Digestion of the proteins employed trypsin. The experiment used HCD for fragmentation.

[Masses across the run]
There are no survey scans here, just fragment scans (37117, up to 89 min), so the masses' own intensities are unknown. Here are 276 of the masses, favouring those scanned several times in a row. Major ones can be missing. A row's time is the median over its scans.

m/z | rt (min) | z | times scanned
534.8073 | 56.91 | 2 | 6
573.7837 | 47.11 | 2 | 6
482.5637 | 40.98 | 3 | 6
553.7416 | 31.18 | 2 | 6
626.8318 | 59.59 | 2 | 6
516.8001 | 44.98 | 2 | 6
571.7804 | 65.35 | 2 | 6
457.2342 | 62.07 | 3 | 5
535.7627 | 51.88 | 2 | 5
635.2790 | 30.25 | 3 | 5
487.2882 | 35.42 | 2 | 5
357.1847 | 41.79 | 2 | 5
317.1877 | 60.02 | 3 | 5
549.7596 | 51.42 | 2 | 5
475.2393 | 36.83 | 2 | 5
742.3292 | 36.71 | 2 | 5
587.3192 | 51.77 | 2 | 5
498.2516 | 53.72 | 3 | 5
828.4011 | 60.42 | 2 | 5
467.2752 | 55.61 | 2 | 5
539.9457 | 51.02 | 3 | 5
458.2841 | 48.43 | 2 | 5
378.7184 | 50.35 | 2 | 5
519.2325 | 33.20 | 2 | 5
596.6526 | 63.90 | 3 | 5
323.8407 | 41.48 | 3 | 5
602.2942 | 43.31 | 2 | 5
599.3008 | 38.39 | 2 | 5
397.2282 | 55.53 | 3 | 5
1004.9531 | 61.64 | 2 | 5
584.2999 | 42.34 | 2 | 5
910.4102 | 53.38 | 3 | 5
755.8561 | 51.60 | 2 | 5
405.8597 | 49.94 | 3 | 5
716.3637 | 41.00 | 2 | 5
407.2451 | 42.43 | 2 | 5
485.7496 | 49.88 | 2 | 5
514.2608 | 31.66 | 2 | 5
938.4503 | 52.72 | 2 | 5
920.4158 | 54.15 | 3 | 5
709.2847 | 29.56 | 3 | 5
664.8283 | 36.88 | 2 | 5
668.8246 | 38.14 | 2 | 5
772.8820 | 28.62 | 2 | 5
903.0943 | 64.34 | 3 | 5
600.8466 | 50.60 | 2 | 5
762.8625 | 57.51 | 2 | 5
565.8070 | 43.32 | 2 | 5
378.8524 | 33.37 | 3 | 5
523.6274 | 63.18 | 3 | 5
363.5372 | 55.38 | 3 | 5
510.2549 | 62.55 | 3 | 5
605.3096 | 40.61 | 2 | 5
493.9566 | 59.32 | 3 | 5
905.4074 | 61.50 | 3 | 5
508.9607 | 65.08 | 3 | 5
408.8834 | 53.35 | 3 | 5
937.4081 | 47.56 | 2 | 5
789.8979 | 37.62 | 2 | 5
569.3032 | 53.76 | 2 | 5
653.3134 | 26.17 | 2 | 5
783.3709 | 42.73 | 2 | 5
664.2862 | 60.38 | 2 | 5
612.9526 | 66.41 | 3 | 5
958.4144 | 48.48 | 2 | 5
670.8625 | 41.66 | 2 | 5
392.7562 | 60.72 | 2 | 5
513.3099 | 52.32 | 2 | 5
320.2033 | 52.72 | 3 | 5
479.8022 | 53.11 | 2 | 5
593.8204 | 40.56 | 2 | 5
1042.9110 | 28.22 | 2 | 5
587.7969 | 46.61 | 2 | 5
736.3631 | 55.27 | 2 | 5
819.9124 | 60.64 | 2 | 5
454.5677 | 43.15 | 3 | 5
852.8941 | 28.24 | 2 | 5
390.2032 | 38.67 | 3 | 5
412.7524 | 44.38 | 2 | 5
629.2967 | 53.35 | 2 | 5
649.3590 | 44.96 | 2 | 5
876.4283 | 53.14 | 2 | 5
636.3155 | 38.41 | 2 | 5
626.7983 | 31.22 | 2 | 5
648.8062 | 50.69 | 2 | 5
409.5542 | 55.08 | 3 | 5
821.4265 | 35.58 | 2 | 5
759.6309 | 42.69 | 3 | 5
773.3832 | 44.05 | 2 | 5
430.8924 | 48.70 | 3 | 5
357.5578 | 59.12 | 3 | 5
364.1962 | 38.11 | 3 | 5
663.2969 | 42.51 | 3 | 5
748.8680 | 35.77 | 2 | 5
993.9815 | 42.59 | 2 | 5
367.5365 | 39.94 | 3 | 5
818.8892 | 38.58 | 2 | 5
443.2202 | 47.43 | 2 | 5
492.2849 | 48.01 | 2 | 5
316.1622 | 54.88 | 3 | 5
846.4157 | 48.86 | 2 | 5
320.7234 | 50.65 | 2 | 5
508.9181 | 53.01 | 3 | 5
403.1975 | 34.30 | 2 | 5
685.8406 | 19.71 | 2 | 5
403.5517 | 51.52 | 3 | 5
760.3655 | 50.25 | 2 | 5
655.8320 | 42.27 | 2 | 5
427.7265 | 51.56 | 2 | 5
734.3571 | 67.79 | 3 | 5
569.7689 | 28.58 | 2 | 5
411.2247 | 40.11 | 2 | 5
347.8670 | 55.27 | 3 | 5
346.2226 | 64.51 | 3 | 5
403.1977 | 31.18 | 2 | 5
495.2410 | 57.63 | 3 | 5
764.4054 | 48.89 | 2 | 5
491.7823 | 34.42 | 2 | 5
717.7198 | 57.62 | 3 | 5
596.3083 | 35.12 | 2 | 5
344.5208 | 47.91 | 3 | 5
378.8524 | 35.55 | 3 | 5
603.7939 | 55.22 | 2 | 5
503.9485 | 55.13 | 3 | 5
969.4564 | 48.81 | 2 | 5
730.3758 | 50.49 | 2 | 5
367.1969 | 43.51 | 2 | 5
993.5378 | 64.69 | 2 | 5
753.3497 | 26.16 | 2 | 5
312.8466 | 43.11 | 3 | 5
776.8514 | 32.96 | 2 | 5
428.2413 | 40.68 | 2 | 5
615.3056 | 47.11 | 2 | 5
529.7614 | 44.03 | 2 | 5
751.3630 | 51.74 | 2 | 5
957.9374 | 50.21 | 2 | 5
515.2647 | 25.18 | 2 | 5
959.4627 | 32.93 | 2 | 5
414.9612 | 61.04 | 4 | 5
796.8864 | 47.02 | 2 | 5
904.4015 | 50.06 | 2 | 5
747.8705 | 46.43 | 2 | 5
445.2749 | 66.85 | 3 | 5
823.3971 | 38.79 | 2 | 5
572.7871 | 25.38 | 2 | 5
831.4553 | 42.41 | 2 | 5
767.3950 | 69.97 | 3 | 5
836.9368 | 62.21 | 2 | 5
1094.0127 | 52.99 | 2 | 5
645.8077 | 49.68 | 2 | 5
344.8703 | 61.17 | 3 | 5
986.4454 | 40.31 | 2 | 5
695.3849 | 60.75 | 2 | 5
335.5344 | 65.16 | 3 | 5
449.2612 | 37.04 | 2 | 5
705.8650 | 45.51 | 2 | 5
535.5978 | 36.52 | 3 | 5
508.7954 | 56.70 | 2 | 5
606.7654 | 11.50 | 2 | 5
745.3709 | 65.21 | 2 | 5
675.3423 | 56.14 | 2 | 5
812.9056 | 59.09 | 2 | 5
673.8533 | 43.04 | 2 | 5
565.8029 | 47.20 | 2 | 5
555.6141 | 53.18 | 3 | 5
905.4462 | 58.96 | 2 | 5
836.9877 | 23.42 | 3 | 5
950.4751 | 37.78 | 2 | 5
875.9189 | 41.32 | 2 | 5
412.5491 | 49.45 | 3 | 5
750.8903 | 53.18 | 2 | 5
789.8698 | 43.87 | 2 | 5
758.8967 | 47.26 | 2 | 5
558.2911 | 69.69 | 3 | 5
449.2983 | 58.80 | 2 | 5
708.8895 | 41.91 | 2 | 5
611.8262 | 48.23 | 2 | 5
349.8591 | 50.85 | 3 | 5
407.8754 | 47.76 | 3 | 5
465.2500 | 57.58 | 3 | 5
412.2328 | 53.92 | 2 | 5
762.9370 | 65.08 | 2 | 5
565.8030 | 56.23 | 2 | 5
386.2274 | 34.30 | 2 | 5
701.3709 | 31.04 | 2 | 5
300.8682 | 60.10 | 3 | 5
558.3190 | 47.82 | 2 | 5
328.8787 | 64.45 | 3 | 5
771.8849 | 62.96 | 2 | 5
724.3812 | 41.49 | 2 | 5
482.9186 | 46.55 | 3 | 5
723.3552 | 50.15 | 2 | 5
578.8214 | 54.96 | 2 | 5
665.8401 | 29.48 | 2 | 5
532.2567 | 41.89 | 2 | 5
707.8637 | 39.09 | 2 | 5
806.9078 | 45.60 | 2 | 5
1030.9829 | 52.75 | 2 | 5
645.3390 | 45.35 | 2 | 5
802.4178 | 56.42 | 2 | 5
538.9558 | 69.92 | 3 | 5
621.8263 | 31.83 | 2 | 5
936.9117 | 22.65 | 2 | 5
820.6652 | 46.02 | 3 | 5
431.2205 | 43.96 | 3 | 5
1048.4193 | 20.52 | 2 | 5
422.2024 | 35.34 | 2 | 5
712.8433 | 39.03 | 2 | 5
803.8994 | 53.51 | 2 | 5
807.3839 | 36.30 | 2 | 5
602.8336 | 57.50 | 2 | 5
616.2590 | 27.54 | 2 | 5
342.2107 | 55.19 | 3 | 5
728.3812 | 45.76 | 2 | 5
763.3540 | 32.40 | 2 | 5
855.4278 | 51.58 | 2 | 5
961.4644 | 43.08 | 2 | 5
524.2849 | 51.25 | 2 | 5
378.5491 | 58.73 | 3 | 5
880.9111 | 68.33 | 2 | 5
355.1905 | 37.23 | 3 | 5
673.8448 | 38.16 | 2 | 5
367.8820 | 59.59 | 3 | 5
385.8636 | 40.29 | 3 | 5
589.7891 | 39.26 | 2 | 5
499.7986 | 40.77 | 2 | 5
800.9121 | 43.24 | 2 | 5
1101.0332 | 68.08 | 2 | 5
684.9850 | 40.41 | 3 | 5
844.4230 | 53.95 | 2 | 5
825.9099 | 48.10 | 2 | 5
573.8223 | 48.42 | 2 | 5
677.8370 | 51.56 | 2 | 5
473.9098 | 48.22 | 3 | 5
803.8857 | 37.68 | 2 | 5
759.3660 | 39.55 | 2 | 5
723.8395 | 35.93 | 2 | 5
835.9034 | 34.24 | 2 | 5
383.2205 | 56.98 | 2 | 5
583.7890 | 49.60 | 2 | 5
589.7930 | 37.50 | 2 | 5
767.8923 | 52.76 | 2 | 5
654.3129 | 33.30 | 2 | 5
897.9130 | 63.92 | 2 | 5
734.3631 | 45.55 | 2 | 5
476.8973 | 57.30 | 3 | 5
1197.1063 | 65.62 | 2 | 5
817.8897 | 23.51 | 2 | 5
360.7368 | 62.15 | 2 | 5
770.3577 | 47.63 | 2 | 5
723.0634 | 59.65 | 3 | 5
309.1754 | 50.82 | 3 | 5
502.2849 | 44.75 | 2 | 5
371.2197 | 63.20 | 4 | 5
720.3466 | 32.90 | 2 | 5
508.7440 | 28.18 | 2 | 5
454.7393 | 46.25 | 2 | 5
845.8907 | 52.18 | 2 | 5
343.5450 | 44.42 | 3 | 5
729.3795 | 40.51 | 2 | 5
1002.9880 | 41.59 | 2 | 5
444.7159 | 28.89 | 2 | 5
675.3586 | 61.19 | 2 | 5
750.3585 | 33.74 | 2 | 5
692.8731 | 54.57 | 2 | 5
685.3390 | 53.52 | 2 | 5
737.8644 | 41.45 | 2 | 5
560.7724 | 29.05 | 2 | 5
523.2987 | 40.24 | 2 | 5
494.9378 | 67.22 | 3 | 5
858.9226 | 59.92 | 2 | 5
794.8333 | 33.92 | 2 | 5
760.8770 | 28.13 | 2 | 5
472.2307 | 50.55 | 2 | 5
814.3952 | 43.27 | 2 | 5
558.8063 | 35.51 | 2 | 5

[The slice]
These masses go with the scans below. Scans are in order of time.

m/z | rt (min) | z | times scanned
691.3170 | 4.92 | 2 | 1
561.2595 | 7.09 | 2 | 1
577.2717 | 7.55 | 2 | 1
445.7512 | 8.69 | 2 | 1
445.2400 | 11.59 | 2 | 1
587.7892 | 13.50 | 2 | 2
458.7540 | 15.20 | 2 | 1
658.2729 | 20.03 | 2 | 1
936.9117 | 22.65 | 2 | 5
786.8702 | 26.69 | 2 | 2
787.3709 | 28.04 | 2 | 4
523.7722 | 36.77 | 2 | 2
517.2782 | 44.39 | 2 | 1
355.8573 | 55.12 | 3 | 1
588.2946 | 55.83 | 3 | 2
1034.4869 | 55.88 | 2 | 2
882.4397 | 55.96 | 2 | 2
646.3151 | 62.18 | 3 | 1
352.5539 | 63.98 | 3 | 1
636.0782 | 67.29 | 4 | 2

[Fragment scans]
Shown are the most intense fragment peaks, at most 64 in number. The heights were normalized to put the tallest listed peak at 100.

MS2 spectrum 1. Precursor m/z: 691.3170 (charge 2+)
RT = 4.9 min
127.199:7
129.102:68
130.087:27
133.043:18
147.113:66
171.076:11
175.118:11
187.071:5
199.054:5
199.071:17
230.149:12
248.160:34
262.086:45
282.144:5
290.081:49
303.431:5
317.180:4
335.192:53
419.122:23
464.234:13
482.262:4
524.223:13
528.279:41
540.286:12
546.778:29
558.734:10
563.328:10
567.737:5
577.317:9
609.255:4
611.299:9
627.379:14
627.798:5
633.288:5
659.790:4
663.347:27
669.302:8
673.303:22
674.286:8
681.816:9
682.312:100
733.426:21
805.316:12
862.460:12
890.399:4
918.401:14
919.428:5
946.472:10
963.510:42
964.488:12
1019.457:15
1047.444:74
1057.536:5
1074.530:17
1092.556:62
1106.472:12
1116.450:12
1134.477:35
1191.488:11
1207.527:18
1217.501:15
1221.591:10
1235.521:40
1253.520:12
Fragment ions:
m/z 129.102: y1-18
m/z 130.087: y1-17
m/z 133.043: a1
m/z 147.113: y1
m/z 230.149: y2-18
m/z 248.160: y2
m/z 262.086: a2
m/z 290.081: b2
m/z 317.180: y3-18
m/z 335.192: y3
m/z 419.122: b3
m/z 464.234: y4
m/z 482.262: y8(2+)
m/z 524.223: b8(2+)
m/z 528.279: internal ERLE
m/z 546.778: y9(2+)
m/z 558.734: b9-18(2+)
m/z 567.737: b9(2+)
m/z 577.317: y5
m/z 609.255: b10-18(2+)
m/z 611.299: y10(2+)
m/z 682.312: precursor-18(2+)
m/z 733.426: y6
m/z 805.316: b6
m/z 862.460: y7
m/z 890.399: a7
m/z 918.401: b7
m/z 946.472: y8-17
m/z 963.510: y8
m/z 1047.444: b8
m/z 1074.530: y9-18
m/z 1092.556: y9
m/z 1106.472: a9
m/z 1116.450: b9-18
m/z 1134.477: b9
m/z 1207.527: a10
m/z 1217.501: b10-18
m/z 1221.591: y10
m/z 1235.521: b10
Shortlist:
#1 C[+57.0215]EETERLESTK (confidence 99%)

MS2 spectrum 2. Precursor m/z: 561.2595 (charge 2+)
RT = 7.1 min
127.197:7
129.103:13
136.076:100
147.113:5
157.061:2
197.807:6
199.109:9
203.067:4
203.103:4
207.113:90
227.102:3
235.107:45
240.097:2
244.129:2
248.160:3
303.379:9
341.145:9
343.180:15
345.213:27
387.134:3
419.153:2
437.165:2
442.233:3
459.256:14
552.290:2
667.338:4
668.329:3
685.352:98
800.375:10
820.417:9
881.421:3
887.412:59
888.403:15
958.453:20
Fragment ions:
m/z 129.103: y1-18
m/z 136.076: immonium Y
m/z 147.113: y1
m/z 199.109: internal PT
m/z 203.067: internal SD
m/z 207.113: a2
m/z 227.102: internal PE
m/z 235.107: b2
m/z 248.160: y2
m/z 341.145: internal PEN
m/z 343.180: y6(2+)
m/z 345.213: y3
m/z 419.153: b4-18
m/z 437.165: b4
m/z 442.233: y4-17
m/z 459.256: y4
m/z 667.338: y6-18
m/z 668.329: y6-17
m/z 685.352: y6
m/z 800.375: y7
m/z 887.412: y8
m/z 958.453: y9
Shortlist:
#1 YASDPENPTK (confidence 99%)

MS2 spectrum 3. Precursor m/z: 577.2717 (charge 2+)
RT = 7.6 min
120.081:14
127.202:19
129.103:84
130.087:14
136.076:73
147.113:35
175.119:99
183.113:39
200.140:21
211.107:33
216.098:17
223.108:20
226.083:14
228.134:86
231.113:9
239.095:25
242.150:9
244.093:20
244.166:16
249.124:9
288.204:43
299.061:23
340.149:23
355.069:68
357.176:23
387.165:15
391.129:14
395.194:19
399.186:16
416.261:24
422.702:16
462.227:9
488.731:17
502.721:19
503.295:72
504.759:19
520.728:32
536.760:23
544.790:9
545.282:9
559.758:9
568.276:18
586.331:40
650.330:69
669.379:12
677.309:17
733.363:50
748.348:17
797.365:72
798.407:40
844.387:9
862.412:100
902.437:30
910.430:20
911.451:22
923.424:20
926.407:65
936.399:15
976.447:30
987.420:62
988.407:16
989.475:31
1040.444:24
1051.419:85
Fragment ions:
m/z 175.119: y1
m/z 200.140: a2
m/z 211.107: b2-17
m/z 228.134: b2
m/z 288.204: y2
m/z 340.149: b3-17
m/z 357.176: b3
m/z 391.129: internal NEM[+15.9949]
m/z 399.186: y6(2+)
m/z 416.261: y3
m/z 488.731: y8-64(2+)
m/z 503.295: y4
m/z 520.728: y8(2+)
m/z 586.331: y5-64
m/z 650.330: y5
m/z 733.363: y6-64
m/z 797.365: y6
m/z 862.412: y7-64
m/z 926.407: y7
m/z 976.447: y8-64
m/z 1040.444: y8
Shortlist:
#1 LNEM[+15.9949]M[+15.9949]SQIR (confidence 99%)

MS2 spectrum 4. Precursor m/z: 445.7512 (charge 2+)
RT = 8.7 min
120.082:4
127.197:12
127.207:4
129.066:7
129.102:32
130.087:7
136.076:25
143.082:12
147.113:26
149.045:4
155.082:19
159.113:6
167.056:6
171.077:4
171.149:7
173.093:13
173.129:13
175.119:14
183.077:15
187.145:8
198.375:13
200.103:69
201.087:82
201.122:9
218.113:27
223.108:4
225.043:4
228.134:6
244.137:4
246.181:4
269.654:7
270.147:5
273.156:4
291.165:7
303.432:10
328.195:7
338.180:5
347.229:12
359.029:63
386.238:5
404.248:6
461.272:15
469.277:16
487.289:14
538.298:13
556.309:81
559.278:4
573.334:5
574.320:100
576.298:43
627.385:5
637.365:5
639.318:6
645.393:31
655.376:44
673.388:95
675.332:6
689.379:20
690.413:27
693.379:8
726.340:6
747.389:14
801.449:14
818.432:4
Fragment ions: -
Shortlist: none found

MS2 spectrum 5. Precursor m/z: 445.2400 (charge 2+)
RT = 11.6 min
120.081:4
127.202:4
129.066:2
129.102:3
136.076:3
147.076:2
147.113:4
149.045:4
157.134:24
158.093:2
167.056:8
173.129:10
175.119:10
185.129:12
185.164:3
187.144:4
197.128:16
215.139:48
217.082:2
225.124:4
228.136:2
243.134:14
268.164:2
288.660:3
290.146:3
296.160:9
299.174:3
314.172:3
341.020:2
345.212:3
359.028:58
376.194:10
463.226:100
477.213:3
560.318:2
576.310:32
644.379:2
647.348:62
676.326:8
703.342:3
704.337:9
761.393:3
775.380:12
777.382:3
Fragment ions:
m/z 157.134: internal LA-28
m/z 158.093: y1-17
m/z 175.119: y1
m/z 185.129: internal LA
m/z 215.139: a2
m/z 225.124: b2-18
m/z 243.134: b2
m/z 288.660: y5(2+)
m/z 296.160: b3-18
m/z 314.172: b3
m/z 376.194: y3
m/z 463.226: y4
m/z 576.310: y5
m/z 647.348: y6
Shortlist:
#1 ELAISNSR (confidence 90%)

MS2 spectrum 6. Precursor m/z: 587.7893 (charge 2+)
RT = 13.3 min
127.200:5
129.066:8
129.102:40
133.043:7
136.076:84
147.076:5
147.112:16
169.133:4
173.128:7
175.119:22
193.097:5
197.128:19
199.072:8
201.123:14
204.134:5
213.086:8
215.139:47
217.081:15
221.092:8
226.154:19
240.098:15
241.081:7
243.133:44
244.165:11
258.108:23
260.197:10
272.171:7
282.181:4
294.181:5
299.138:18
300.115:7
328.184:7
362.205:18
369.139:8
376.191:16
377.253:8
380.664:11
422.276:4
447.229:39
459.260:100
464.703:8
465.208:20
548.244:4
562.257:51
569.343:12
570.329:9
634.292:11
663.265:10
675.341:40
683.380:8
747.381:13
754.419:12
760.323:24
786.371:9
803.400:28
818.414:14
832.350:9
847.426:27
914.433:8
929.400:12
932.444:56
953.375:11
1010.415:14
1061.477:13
Fragment ions:
m/z 175.119: y1
m/z 215.139: a2
m/z 243.133: b2
m/z 376.191: y3
m/z 447.229: y4
m/z 562.257: y5
m/z 675.341: y6
m/z 786.371: y7-17
m/z 803.400: y7
m/z 914.433: y8-18
m/z 932.444: y8
m/z 1061.477: y9
Shortlist:
#1 LEEQLDASNR (confidence 99%)

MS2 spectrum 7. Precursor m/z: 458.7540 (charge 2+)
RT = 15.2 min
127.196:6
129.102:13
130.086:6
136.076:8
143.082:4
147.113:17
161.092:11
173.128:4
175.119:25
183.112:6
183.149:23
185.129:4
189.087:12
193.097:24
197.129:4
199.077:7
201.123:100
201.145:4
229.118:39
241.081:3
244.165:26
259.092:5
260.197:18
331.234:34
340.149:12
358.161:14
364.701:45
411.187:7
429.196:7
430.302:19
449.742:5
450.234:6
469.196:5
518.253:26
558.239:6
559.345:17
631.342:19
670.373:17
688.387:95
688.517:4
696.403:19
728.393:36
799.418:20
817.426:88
Fragment ions:
m/z 129.102: y1-18
m/z 130.086: y1-17
m/z 147.113: y1
m/z 185.129: internal AL
m/z 201.123: a2
m/z 229.118: b2
m/z 241.081: internal EE-18
m/z 259.092: internal EE
m/z 260.197: y2
m/z 331.234: y3
m/z 340.149: b3-18
m/z 358.161: b3
m/z 429.196: internal EEVA
m/z 430.302: y4
m/z 449.742: precursor-18(2+)
m/z 469.196: b4-18
m/z 559.345: y5
m/z 670.373: y6-18
m/z 688.387: y6
m/z 799.418: y7-18
m/z 817.426: y7
Shortlist:
#1 VEEEVALK (confidence 98%)

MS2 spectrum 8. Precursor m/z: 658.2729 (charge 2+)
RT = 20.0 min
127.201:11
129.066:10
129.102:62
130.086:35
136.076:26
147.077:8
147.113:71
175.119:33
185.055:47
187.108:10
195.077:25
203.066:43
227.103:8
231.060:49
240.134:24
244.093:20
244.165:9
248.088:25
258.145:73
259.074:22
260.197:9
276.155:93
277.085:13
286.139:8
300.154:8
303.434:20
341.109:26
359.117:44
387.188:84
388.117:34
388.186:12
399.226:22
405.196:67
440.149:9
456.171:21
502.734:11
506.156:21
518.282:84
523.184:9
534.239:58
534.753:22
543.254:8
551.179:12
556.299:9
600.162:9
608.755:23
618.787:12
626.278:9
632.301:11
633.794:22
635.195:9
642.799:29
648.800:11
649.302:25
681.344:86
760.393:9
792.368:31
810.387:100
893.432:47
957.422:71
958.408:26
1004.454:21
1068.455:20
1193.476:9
Fragment ions:
m/z 129.102: y1-18
m/z 130.086: y1-17
m/z 136.076: immonium Y
m/z 147.113: y1
m/z 203.066: a2
m/z 231.060: b2
m/z 244.093: internal DQ
m/z 258.145: y2-18
m/z 259.074: internal M[+15.9949]E-18
m/z 276.155: y2
m/z 277.085: internal M[+15.9949]E
m/z 341.109: b3-18
m/z 359.117: b3
m/z 387.188: y3-18
m/z 405.196: y3
m/z 440.149: internal M[+15.9949]EY
m/z 506.156: b4
m/z 518.282: y4
m/z 534.239: y8-18(2+)
m/z 635.195: b5
m/z 681.344: y5
m/z 792.368: y6-18
m/z 810.387: y6
m/z 957.422: y7
m/z 1068.455: y8-17
Shortlist:
#1 DDQM[+15.9949]EYLEEK (confidence 99%)

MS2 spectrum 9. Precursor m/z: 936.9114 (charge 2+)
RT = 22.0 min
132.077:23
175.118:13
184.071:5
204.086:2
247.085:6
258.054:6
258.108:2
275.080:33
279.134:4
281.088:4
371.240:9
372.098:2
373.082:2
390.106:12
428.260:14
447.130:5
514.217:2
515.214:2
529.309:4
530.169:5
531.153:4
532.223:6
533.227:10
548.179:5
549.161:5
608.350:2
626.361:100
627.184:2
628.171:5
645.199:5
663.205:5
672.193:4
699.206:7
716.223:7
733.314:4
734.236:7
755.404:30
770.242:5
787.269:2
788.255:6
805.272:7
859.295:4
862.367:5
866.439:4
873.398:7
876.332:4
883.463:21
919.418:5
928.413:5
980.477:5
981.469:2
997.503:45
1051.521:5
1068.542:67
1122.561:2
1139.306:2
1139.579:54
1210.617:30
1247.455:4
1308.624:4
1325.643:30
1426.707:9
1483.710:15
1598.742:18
Fragment ions:
m/z 175.118: y1
m/z 247.085: a2
m/z 258.054: b2-17
m/z 258.108: internal QE
m/z 275.080: b2
m/z 371.240: y3
m/z 372.098: b3-18
m/z 373.082: b3-17
m/z 390.106: b3
m/z 428.260: y4
m/z 447.130: b4
m/z 529.309: y5
m/z 530.169: b5-18
m/z 531.153: b5-17
m/z 548.179: b5
m/z 608.350: y6-18
m/z 626.361: y6
m/z 645.199: b6-18
m/z 663.205: b6
m/z 716.223: b7-18
m/z 734.236: b7
m/z 755.404: y7
m/z 787.269: b8-18
m/z 788.255: b8-17
m/z 805.272: b8
m/z 859.295: b9-17
m/z 866.439: y8-17
m/z 883.463: y8
m/z 980.477: y9-17
m/z 997.503: y9
m/z 1051.521: y10-17
m/z 1068.542: y10
m/z 1122.561: y11-17
m/z 1139.579: y11
m/z 1210.617: y12
m/z 1247.455: b12
m/z 1308.624: y13-17
m/z 1325.643: y13
m/z 1426.707: y14
m/z 1483.710: y15
m/z 1598.742: y16
Shortlist:
#1 NC[+57.0215]DGTDAAANQEPTGPVR (confidence 99%)

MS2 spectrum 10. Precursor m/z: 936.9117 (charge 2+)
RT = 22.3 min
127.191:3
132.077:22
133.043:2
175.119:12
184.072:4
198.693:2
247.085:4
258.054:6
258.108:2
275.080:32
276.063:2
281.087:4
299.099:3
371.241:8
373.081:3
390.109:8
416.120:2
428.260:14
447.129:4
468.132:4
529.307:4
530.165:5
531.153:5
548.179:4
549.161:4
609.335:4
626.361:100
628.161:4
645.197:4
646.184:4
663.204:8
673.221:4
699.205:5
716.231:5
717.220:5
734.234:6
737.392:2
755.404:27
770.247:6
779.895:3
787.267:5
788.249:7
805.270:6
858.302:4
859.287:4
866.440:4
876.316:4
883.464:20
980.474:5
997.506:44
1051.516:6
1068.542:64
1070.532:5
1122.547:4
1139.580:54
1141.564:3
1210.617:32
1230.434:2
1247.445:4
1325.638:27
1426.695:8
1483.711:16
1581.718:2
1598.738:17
Same precursor as scan 9 and at about the same time. Recurring here: scan 9's y9, y10, y11, y12, y13, y14, y15 and y16.
Fragment ions:
m/z 133.043: immonium C(cam)
m/z 175.119: y1
m/z 247.085: a2
m/z 258.054: b2-17
m/z 258.108: internal QE
m/z 275.080: b2
m/z 276.063: internal C[+57.0215]D
m/z 371.241: y3
m/z 373.081: b3-17
m/z 390.109: b3
m/z 428.260: y4
m/z 447.129: b4
m/z 529.307: y5
m/z 530.165: b5-18
m/z 531.153: b5-17
m/z 548.179: b5
m/z 609.335: y6-17
m/z 626.361: y6
m/z 645.197: b6-18
m/z 663.204: b6
m/z 716.231: b7-18
m/z 717.220: b7-17
m/z 734.234: b7
m/z 737.392: y7-18
m/z 755.404: y7
m/z 787.267: b8-18
m/z 788.249: b8-17
m/z 805.270: b8
m/z 858.302: b9-18
m/z 859.287: b9-17
m/z 866.440: y8-17
m/z 876.316: b9
m/z 883.464: y8
m/z 980.474: y9-17
m/z 997.506: y9
m/z 1051.516: y10-17
m/z 1068.542: y10
m/z 1122.547: y11-17
m/z 1139.580: y11
m/z 1210.617: y12
m/z 1230.434: b12-17
m/z 1325.638: y13
m/z 1426.695: y14
m/z 1483.711: y15
m/z 1581.718: y16-17
m/z 1598.738: y16
Shortlist:
#1 NC[+57.0215]DGTDAAANQEPTGPVR (confidence 99%)

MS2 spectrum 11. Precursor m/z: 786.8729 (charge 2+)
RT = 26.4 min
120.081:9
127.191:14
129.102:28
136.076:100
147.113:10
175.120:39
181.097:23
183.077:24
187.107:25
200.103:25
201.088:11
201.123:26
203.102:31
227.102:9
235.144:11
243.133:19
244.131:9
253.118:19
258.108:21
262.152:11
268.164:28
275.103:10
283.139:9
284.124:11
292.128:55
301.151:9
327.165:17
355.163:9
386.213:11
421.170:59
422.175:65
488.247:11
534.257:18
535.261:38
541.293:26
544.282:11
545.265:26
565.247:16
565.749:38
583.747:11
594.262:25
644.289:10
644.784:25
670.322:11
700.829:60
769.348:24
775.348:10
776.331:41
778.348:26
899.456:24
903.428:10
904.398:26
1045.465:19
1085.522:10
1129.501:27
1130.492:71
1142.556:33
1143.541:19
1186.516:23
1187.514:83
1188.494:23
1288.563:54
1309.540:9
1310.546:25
Fragment ions:
m/z 175.120: y1
m/z 187.107: b2
m/z 262.152: y2
m/z 268.164: b3-18
m/z 541.293: b6
m/z 544.282: y5
m/z 565.247: y10(2+)
m/z 644.289: y12(2+)
m/z 775.348: y7
m/z 778.348: precursor-17(2+)
m/z 903.428: y8
m/z 1129.501: y10
m/z 1186.516: y11
Shortlist:
#1 VSVTGPEQC[+57.0215]AGPQSR (confidence 99%)

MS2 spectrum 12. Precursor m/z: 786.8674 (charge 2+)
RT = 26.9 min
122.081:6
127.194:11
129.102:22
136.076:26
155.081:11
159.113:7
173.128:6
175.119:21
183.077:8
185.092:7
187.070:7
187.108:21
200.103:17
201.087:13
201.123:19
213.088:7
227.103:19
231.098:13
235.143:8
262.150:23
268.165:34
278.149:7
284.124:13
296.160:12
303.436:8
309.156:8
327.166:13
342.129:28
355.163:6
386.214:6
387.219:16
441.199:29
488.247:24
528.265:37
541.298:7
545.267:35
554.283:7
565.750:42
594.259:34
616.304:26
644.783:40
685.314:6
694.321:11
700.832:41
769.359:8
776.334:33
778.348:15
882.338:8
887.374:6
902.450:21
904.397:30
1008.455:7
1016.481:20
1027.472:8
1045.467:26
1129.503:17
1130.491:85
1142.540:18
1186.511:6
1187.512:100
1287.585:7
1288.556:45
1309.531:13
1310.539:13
Same precursor as scan 11 and at about the same time. Shared peaks include scan 11's b2, b6, y1, y2, y10 and y11.
Fragment ions:
m/z 159.113: a2
m/z 175.119: y1
m/z 187.108: b2
m/z 262.150: y2
m/z 268.165: b3-18
m/z 387.219: b4
m/z 541.298: b6
m/z 685.314: y13-17(2+)
m/z 778.348: precursor-17(2+)
m/z 1129.503: y10
m/z 1186.511: y11
m/z 1287.585: y12
Shortlist:
#1 VSVTGPEQC[+57.0215]AGPQSR (confidence 90%)

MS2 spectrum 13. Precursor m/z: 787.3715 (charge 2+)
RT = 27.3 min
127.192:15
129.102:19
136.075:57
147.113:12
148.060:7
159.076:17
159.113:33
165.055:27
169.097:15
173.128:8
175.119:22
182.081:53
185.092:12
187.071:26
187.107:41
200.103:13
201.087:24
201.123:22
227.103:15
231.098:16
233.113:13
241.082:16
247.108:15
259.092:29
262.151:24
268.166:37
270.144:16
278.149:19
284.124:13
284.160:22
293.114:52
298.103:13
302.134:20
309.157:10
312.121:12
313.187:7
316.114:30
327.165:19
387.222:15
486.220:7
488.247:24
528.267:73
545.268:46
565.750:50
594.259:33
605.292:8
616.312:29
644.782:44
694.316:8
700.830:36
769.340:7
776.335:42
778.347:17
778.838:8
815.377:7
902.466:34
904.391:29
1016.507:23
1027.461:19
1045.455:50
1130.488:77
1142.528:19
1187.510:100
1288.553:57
Against scan 11, this peptide measures about 1.00 Da heavier. The peaks in common include scan 11's b2, y1 and y2. Moved by the same mass, divided by the ion's charge: scan 11's y5 to 545.268, y7 to 776.335, y10 to 1130.488, y10(2+) to 565.750, y11 to 1187.510.
Fragment ions:
m/z 159.076: internal TG
m/z 159.113: a2
m/z 169.097: b2-18
m/z 173.128: internal VT-28
m/z 175.119: y1
m/z 187.107: b2
m/z 201.123: internal VT
m/z 227.103: internal PE
m/z 262.151: y2
m/z 268.166: b3-18
m/z 284.124: internal GPE
m/z 387.222: b4
m/z 488.247: y4
m/z 545.268: y5
m/z 565.750: y10(2+)
m/z 594.259: y11(2+)
m/z 644.782: y12(2+)
m/z 694.316: y13(2+)
m/z 776.335: y7
m/z 904.391: y8
m/z 1130.488: y10
m/z 1187.510: y11
m/z 1288.553: y12
Shortlist:
#1 VSVTGPEQC[+57.0215]AGPQ[+0.9840]SR (confidence 98%)

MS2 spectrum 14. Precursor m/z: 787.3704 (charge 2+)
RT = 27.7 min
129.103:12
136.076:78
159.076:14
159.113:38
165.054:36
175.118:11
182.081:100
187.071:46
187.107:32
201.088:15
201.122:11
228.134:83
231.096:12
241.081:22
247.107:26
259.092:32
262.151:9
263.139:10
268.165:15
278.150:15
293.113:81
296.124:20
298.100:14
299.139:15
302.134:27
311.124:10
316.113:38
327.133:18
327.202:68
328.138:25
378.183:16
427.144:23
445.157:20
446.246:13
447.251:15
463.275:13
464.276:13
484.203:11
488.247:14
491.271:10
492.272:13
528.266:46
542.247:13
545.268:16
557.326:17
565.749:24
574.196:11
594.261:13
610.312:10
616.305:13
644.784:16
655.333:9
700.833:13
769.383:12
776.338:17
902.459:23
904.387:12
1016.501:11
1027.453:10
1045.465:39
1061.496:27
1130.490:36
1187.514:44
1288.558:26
Same precursor as scan 13 and at about the same time. Shared peaks include that scan's y7, y8, y10, y10(2+), y11, y11(2+), y12 and y12(2+).
Fragment ions:
m/z 159.113: a2
m/z 175.118: y1
m/z 187.107: b2
m/z 262.151: y2
m/z 268.165: b3-18
m/z 488.247: y4
m/z 545.268: y5
m/z 565.749: y10(2+)
m/z 594.261: y11(2+)
m/z 616.305: y6
m/z 644.784: y12(2+)
m/z 776.338: y7
m/z 904.387: y8
m/z 1130.490: y10
m/z 1187.514: y11
m/z 1288.558: y12
Shortlist:
#1 VSVTGPEQC[+57.0215]AGPQ[+0.9840]SR (confidence 95%)

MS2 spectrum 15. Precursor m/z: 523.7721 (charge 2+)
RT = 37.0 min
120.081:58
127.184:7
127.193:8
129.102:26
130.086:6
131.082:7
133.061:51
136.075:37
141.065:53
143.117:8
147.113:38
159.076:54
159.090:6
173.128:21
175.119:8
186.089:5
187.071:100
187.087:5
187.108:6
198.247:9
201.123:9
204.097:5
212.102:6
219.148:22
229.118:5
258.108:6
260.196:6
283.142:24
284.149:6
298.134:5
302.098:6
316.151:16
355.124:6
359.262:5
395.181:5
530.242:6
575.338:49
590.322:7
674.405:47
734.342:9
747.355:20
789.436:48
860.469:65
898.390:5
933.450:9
Fragment ions:
m/z 129.102: y1-18
m/z 130.086: y1-17
m/z 147.113: y1
m/z 159.076: a2
m/z 187.071: b2
m/z 187.108: internal VS
m/z 201.123: internal EV-28
m/z 229.118: internal EV
m/z 258.108: b3
m/z 260.196: y2
m/z 302.098: internal DAD
m/z 316.151: internal VSE
m/z 355.124: b4-18
m/z 359.262: y3
m/z 575.338: y5
m/z 674.405: y6
m/z 789.436: y7
m/z 860.469: y8
Shortlist:
#1 ADADVSEVIK (confidence 99%)

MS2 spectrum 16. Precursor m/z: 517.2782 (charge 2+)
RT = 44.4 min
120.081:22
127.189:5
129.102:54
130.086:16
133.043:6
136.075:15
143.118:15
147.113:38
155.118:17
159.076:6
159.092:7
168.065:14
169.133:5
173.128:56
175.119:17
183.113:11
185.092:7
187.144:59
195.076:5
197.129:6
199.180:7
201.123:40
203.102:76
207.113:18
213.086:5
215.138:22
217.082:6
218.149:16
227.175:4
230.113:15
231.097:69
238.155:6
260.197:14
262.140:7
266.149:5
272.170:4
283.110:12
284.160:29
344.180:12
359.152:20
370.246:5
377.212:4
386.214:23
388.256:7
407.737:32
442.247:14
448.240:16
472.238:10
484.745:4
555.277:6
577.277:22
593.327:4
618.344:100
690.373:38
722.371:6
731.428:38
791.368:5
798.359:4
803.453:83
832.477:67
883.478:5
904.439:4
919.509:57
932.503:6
Fragment ions:
m/z 129.102: y1-18
m/z 130.086: y1-17
m/z 147.113: y1
m/z 203.102: a2
m/z 213.086: b2-18
m/z 231.097: b2
m/z 262.140: y2
m/z 344.180: b3
m/z 448.240: y4
m/z 577.277: y5
m/z 690.373: y6
m/z 803.453: y7
m/z 932.503: y8
Shortlist:
#1 TELLESVDK (confidence 99%)

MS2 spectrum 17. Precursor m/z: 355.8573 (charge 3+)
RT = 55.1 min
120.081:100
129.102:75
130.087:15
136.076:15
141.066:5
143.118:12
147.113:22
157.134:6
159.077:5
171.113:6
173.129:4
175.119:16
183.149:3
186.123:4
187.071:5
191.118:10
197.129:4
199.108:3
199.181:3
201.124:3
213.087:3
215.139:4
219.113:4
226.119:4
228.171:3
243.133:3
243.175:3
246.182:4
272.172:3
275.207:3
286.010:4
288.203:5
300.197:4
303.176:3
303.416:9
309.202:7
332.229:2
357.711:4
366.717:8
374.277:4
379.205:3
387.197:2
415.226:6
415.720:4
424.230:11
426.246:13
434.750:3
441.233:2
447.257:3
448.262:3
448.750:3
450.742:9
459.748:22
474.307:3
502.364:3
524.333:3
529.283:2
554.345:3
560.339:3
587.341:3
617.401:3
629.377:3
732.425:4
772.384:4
Fragment ions:
m/z 120.081: immonium F
m/z 129.102: y1-18
m/z 130.087: y1-17
m/z 147.113: y1
m/z 159.077: internal AD-28
m/z 187.071: internal AD
m/z 191.118: a2
m/z 219.113: b2
m/z 228.171: y2-18
m/z 243.175: y4-17(2+)
m/z 246.182: y2
m/z 300.197: y5-18(2+)
m/z 309.202: y5(2+)
m/z 357.711: y6-18(2+)
m/z 366.717: y6(2+)
m/z 374.277: y3
m/z 415.226: y7-18(2+)
m/z 415.720: y7-17(2+)
m/z 424.230: y7(2+)
m/z 450.742: y8-18(2+)
m/z 459.748: y8(2+)
m/z 617.401: y5
m/z 732.425: y6
Shortlist:
#1 FADDDKKVK (confidence 99%)

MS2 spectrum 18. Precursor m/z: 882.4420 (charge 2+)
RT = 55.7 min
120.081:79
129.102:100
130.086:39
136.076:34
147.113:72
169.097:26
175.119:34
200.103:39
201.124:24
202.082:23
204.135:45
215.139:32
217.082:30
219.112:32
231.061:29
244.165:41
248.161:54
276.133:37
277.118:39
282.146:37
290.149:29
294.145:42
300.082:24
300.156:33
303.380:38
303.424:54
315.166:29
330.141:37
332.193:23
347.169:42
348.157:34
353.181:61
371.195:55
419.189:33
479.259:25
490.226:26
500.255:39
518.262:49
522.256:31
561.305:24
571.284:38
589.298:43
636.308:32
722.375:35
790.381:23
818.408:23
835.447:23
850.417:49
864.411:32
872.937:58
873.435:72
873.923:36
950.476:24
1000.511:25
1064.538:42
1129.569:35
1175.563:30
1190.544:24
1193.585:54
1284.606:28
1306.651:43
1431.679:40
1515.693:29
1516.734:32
Fragment ions:
m/z 129.102: y1-18
m/z 130.086: y1-17
m/z 147.113: y1
m/z 248.161: y2
m/z 500.255: b4
m/z 790.381: y7
m/z 872.937: precursor-18(2+)
m/z 873.435: precursor-17(2+)
m/z 1190.544: b11
m/z 1515.693: b14
Shortlist:
#1 ERDVLTTGTGC[+57.0215]PIDTK via the M+1 peak (confidence 65%)

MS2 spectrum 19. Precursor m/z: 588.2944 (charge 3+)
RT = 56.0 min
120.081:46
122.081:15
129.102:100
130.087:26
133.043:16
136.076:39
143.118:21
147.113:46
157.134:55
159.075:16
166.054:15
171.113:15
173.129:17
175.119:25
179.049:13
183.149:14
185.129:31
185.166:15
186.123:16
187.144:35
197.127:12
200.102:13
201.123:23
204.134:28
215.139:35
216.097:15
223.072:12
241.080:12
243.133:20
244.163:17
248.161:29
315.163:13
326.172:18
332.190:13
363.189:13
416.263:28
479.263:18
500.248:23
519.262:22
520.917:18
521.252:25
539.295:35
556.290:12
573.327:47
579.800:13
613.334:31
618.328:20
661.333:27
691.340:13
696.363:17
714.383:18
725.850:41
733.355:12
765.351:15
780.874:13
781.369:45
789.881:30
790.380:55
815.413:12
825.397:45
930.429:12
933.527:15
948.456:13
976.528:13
Fragment ions:
m/z 129.102: y1-18
m/z 130.087: y1-17
m/z 133.043: immonium C(cam)
m/z 147.113: y1
m/z 216.097: internal GTG
m/z 248.161: y2
m/z 326.172: internal PID
m/z 363.189: y3
m/z 500.248: b4
m/z 556.290: y5-17
m/z 573.327: y5
m/z 613.334: b5
m/z 696.363: b6-18
m/z 714.383: b6
m/z 733.355: y6
m/z 790.380: y7
m/z 930.429: y9-18
m/z 948.456: y9
Shortlist:
#1 ERDVLTTGTGC[+57.0215]PIDTK (confidence 99%)

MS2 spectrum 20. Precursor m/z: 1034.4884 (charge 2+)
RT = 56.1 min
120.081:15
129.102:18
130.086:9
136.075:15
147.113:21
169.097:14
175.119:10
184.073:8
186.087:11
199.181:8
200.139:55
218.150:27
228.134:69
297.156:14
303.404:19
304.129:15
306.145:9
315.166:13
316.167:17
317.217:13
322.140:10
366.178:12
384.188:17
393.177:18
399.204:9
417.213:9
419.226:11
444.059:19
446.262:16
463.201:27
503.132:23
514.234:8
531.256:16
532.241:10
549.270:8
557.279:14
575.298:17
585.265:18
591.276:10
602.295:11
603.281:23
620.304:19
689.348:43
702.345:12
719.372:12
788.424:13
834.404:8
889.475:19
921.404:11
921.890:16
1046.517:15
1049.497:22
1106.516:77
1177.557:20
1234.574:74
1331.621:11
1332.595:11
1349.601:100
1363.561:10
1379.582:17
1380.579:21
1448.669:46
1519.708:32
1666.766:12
Fragment ions:
m/z 120.081: immonium F
m/z 129.102: y1-18
m/z 130.086: y1-17
m/z 147.113: y1
m/z 186.087: internal GAG
m/z 200.139: a2
m/z 218.150: y2
m/z 228.134: b2
m/z 297.156: b3-18
m/z 304.129: internal SSF-18
m/z 306.145: internal SFA
m/z 315.166: b3
m/z 317.217: y3
m/z 322.140: internal SSF
m/z 384.188: b4-18
m/z 393.177: internal SSFA
m/z 446.262: y4
m/z 531.256: b5-18
m/z 532.241: b5-17
m/z 549.270: b5
m/z 602.295: b6-18
m/z 603.281: b6-17
m/z 620.304: b6
m/z 689.348: y6
m/z 702.345: b7-17
m/z 719.372: b7
m/z 834.404: b8
m/z 1049.497: y9
m/z 1106.516: y10
m/z 1177.557: y11
m/z 1234.574: y12
m/z 1349.601: y13
m/z 1448.669: y14
m/z 1519.708: y15
m/z 1666.766: y16
Shortlist:
#1 NLSSFAVDGAGC[+57.0215]TVNEEVAK (confidence 99%)

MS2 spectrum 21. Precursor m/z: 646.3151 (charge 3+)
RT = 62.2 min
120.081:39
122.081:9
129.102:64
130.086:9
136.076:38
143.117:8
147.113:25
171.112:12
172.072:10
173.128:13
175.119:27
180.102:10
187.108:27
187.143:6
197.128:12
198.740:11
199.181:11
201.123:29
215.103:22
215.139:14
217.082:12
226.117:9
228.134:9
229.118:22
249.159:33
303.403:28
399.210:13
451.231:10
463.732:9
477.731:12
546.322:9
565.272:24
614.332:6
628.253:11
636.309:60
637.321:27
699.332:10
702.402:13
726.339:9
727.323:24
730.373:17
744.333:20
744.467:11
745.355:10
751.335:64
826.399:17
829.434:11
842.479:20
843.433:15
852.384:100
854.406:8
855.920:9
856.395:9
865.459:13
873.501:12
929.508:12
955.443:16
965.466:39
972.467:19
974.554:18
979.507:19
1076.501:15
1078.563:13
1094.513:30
Fragment ions:
m/z 120.081: immonium F
m/z 175.119: y1
m/z 187.108: internal DV-28
m/z 187.143: internal LT-28
m/z 197.128: internal LT-18
m/z 201.123: internal VE-28
m/z 215.103: internal DV
m/z 215.139: internal LT
m/z 217.082: internal TD
m/z 226.117: y3(2+)
m/z 229.118: internal VE
m/z 451.231: y3
m/z 477.731: b9-18(2+)
m/z 565.272: y4
m/z 628.253: b6-17
m/z 636.309: y5
m/z 726.339: b7-18
m/z 727.323: b7-17
m/z 751.335: y6
m/z 826.399: b8-17
m/z 852.384: y7
m/z 955.443: b9-17
m/z 965.466: y8
m/z 972.467: b9
m/z 1076.501: y9-18
m/z 1094.513: y9
Shortlist:
#1 QGSKEDVVELTDANFER (confidence 99%)

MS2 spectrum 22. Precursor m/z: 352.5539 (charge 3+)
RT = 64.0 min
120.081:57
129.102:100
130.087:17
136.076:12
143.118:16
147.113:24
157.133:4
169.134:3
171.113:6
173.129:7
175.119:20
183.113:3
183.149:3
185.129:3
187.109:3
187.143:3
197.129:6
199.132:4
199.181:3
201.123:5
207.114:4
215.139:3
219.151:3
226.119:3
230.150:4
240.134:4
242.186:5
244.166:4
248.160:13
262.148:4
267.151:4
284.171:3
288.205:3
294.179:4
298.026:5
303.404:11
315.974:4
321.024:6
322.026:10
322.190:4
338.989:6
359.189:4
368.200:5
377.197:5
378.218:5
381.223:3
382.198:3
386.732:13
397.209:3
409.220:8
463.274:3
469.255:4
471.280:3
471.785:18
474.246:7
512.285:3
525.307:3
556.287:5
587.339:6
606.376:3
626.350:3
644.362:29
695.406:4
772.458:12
Fragment ions:
m/z 129.102: y1-18
m/z 130.087: y1-17
m/z 143.118: a2
m/z 147.113: y1
m/z 171.113: b2
m/z 230.150: y2-18
m/z 248.160: y2
m/z 359.189: y3-18
m/z 378.218: y7-17(2+)
m/z 386.732: y7(2+)
m/z 397.209: internal GPLE
m/z 463.274: y9-17(2+)
m/z 471.785: y9(2+)
m/z 587.339: y5
m/z 626.350: y6-18
m/z 644.362: y6
m/z 772.458: y7
Shortlist:
#1 IGLKGPLETK (confidence 99%)

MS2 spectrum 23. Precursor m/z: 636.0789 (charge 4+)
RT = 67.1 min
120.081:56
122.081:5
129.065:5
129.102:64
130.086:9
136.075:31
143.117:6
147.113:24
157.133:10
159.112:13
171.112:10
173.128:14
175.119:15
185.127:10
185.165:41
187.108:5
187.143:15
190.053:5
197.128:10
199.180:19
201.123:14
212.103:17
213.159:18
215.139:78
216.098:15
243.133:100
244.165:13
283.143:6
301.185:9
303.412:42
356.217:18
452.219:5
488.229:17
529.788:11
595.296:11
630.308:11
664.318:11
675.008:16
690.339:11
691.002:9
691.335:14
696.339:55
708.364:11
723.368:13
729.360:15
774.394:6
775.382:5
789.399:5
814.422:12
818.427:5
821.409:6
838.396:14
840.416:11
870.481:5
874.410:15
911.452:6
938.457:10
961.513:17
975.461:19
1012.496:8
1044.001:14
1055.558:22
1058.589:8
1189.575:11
Fragment ions:
m/z 129.102: y1-18
m/z 130.086: y1-17
m/z 147.113: y1
m/z 215.139: a2
m/z 243.133: b2
m/z 356.217: b3
m/z 452.219: y4
m/z 488.229: y9(2+)
m/z 595.296: y11(2+)
m/z 696.339: y19(3+)
m/z 723.368: y7
m/z 729.360: y20(3+)
m/z 774.394: y8-64
m/z 838.396: y8
m/z 874.410: y16(2+)
m/z 911.452: y9-64
m/z 938.457: y17(2+)
m/z 975.461: y9
m/z 1044.001: y19(2+)
m/z 1189.575: y11
Shortlist:
#1 IEIVPNKDDNTLTIHDTGIGM[+15.9949]TK (confidence 99%)

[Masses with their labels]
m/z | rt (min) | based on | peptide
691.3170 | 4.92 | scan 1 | C[+57.0215]EETERLESTK
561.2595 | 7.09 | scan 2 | YASDPENPTK
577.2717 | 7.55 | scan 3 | LNEM[+15.9949]M[+15.9949]SQIR
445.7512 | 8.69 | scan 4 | unknown
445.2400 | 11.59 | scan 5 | ELAISNSR
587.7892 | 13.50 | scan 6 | LEEQLDASNR
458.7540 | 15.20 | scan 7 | VEEEVALK
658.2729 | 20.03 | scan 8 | DDQM[+15.9949]EYLEEK
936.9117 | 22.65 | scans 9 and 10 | NC[+57.0215]DGTDAAANQEPTGPVR
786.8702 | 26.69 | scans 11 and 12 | VSVTGPEQC[+57.0215]AGPQSR
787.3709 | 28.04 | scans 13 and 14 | VSVTGPEQC[+57.0215]AGPQ[+0.9840]SR
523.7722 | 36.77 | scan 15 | ADADVSEVIK
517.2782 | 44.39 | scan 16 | TELLESVDK
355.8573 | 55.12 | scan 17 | FADDDKKVK
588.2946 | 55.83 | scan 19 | ERDVLTTGTGC[+57.0215]PIDTK
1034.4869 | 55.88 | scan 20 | NLSSFAVDGAGC[+57.0215]TVNEEVAK
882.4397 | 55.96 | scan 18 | ERDVLTTGTGC[+57.0215]PIDTK via the M+1 peak (uncertain)
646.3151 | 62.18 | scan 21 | QGSKEDVVELTDANFER
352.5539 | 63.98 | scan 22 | IGLKGPLETK
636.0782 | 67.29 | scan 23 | IEIVPNKDDNTLTIHDTGIGM[+15.9949]TK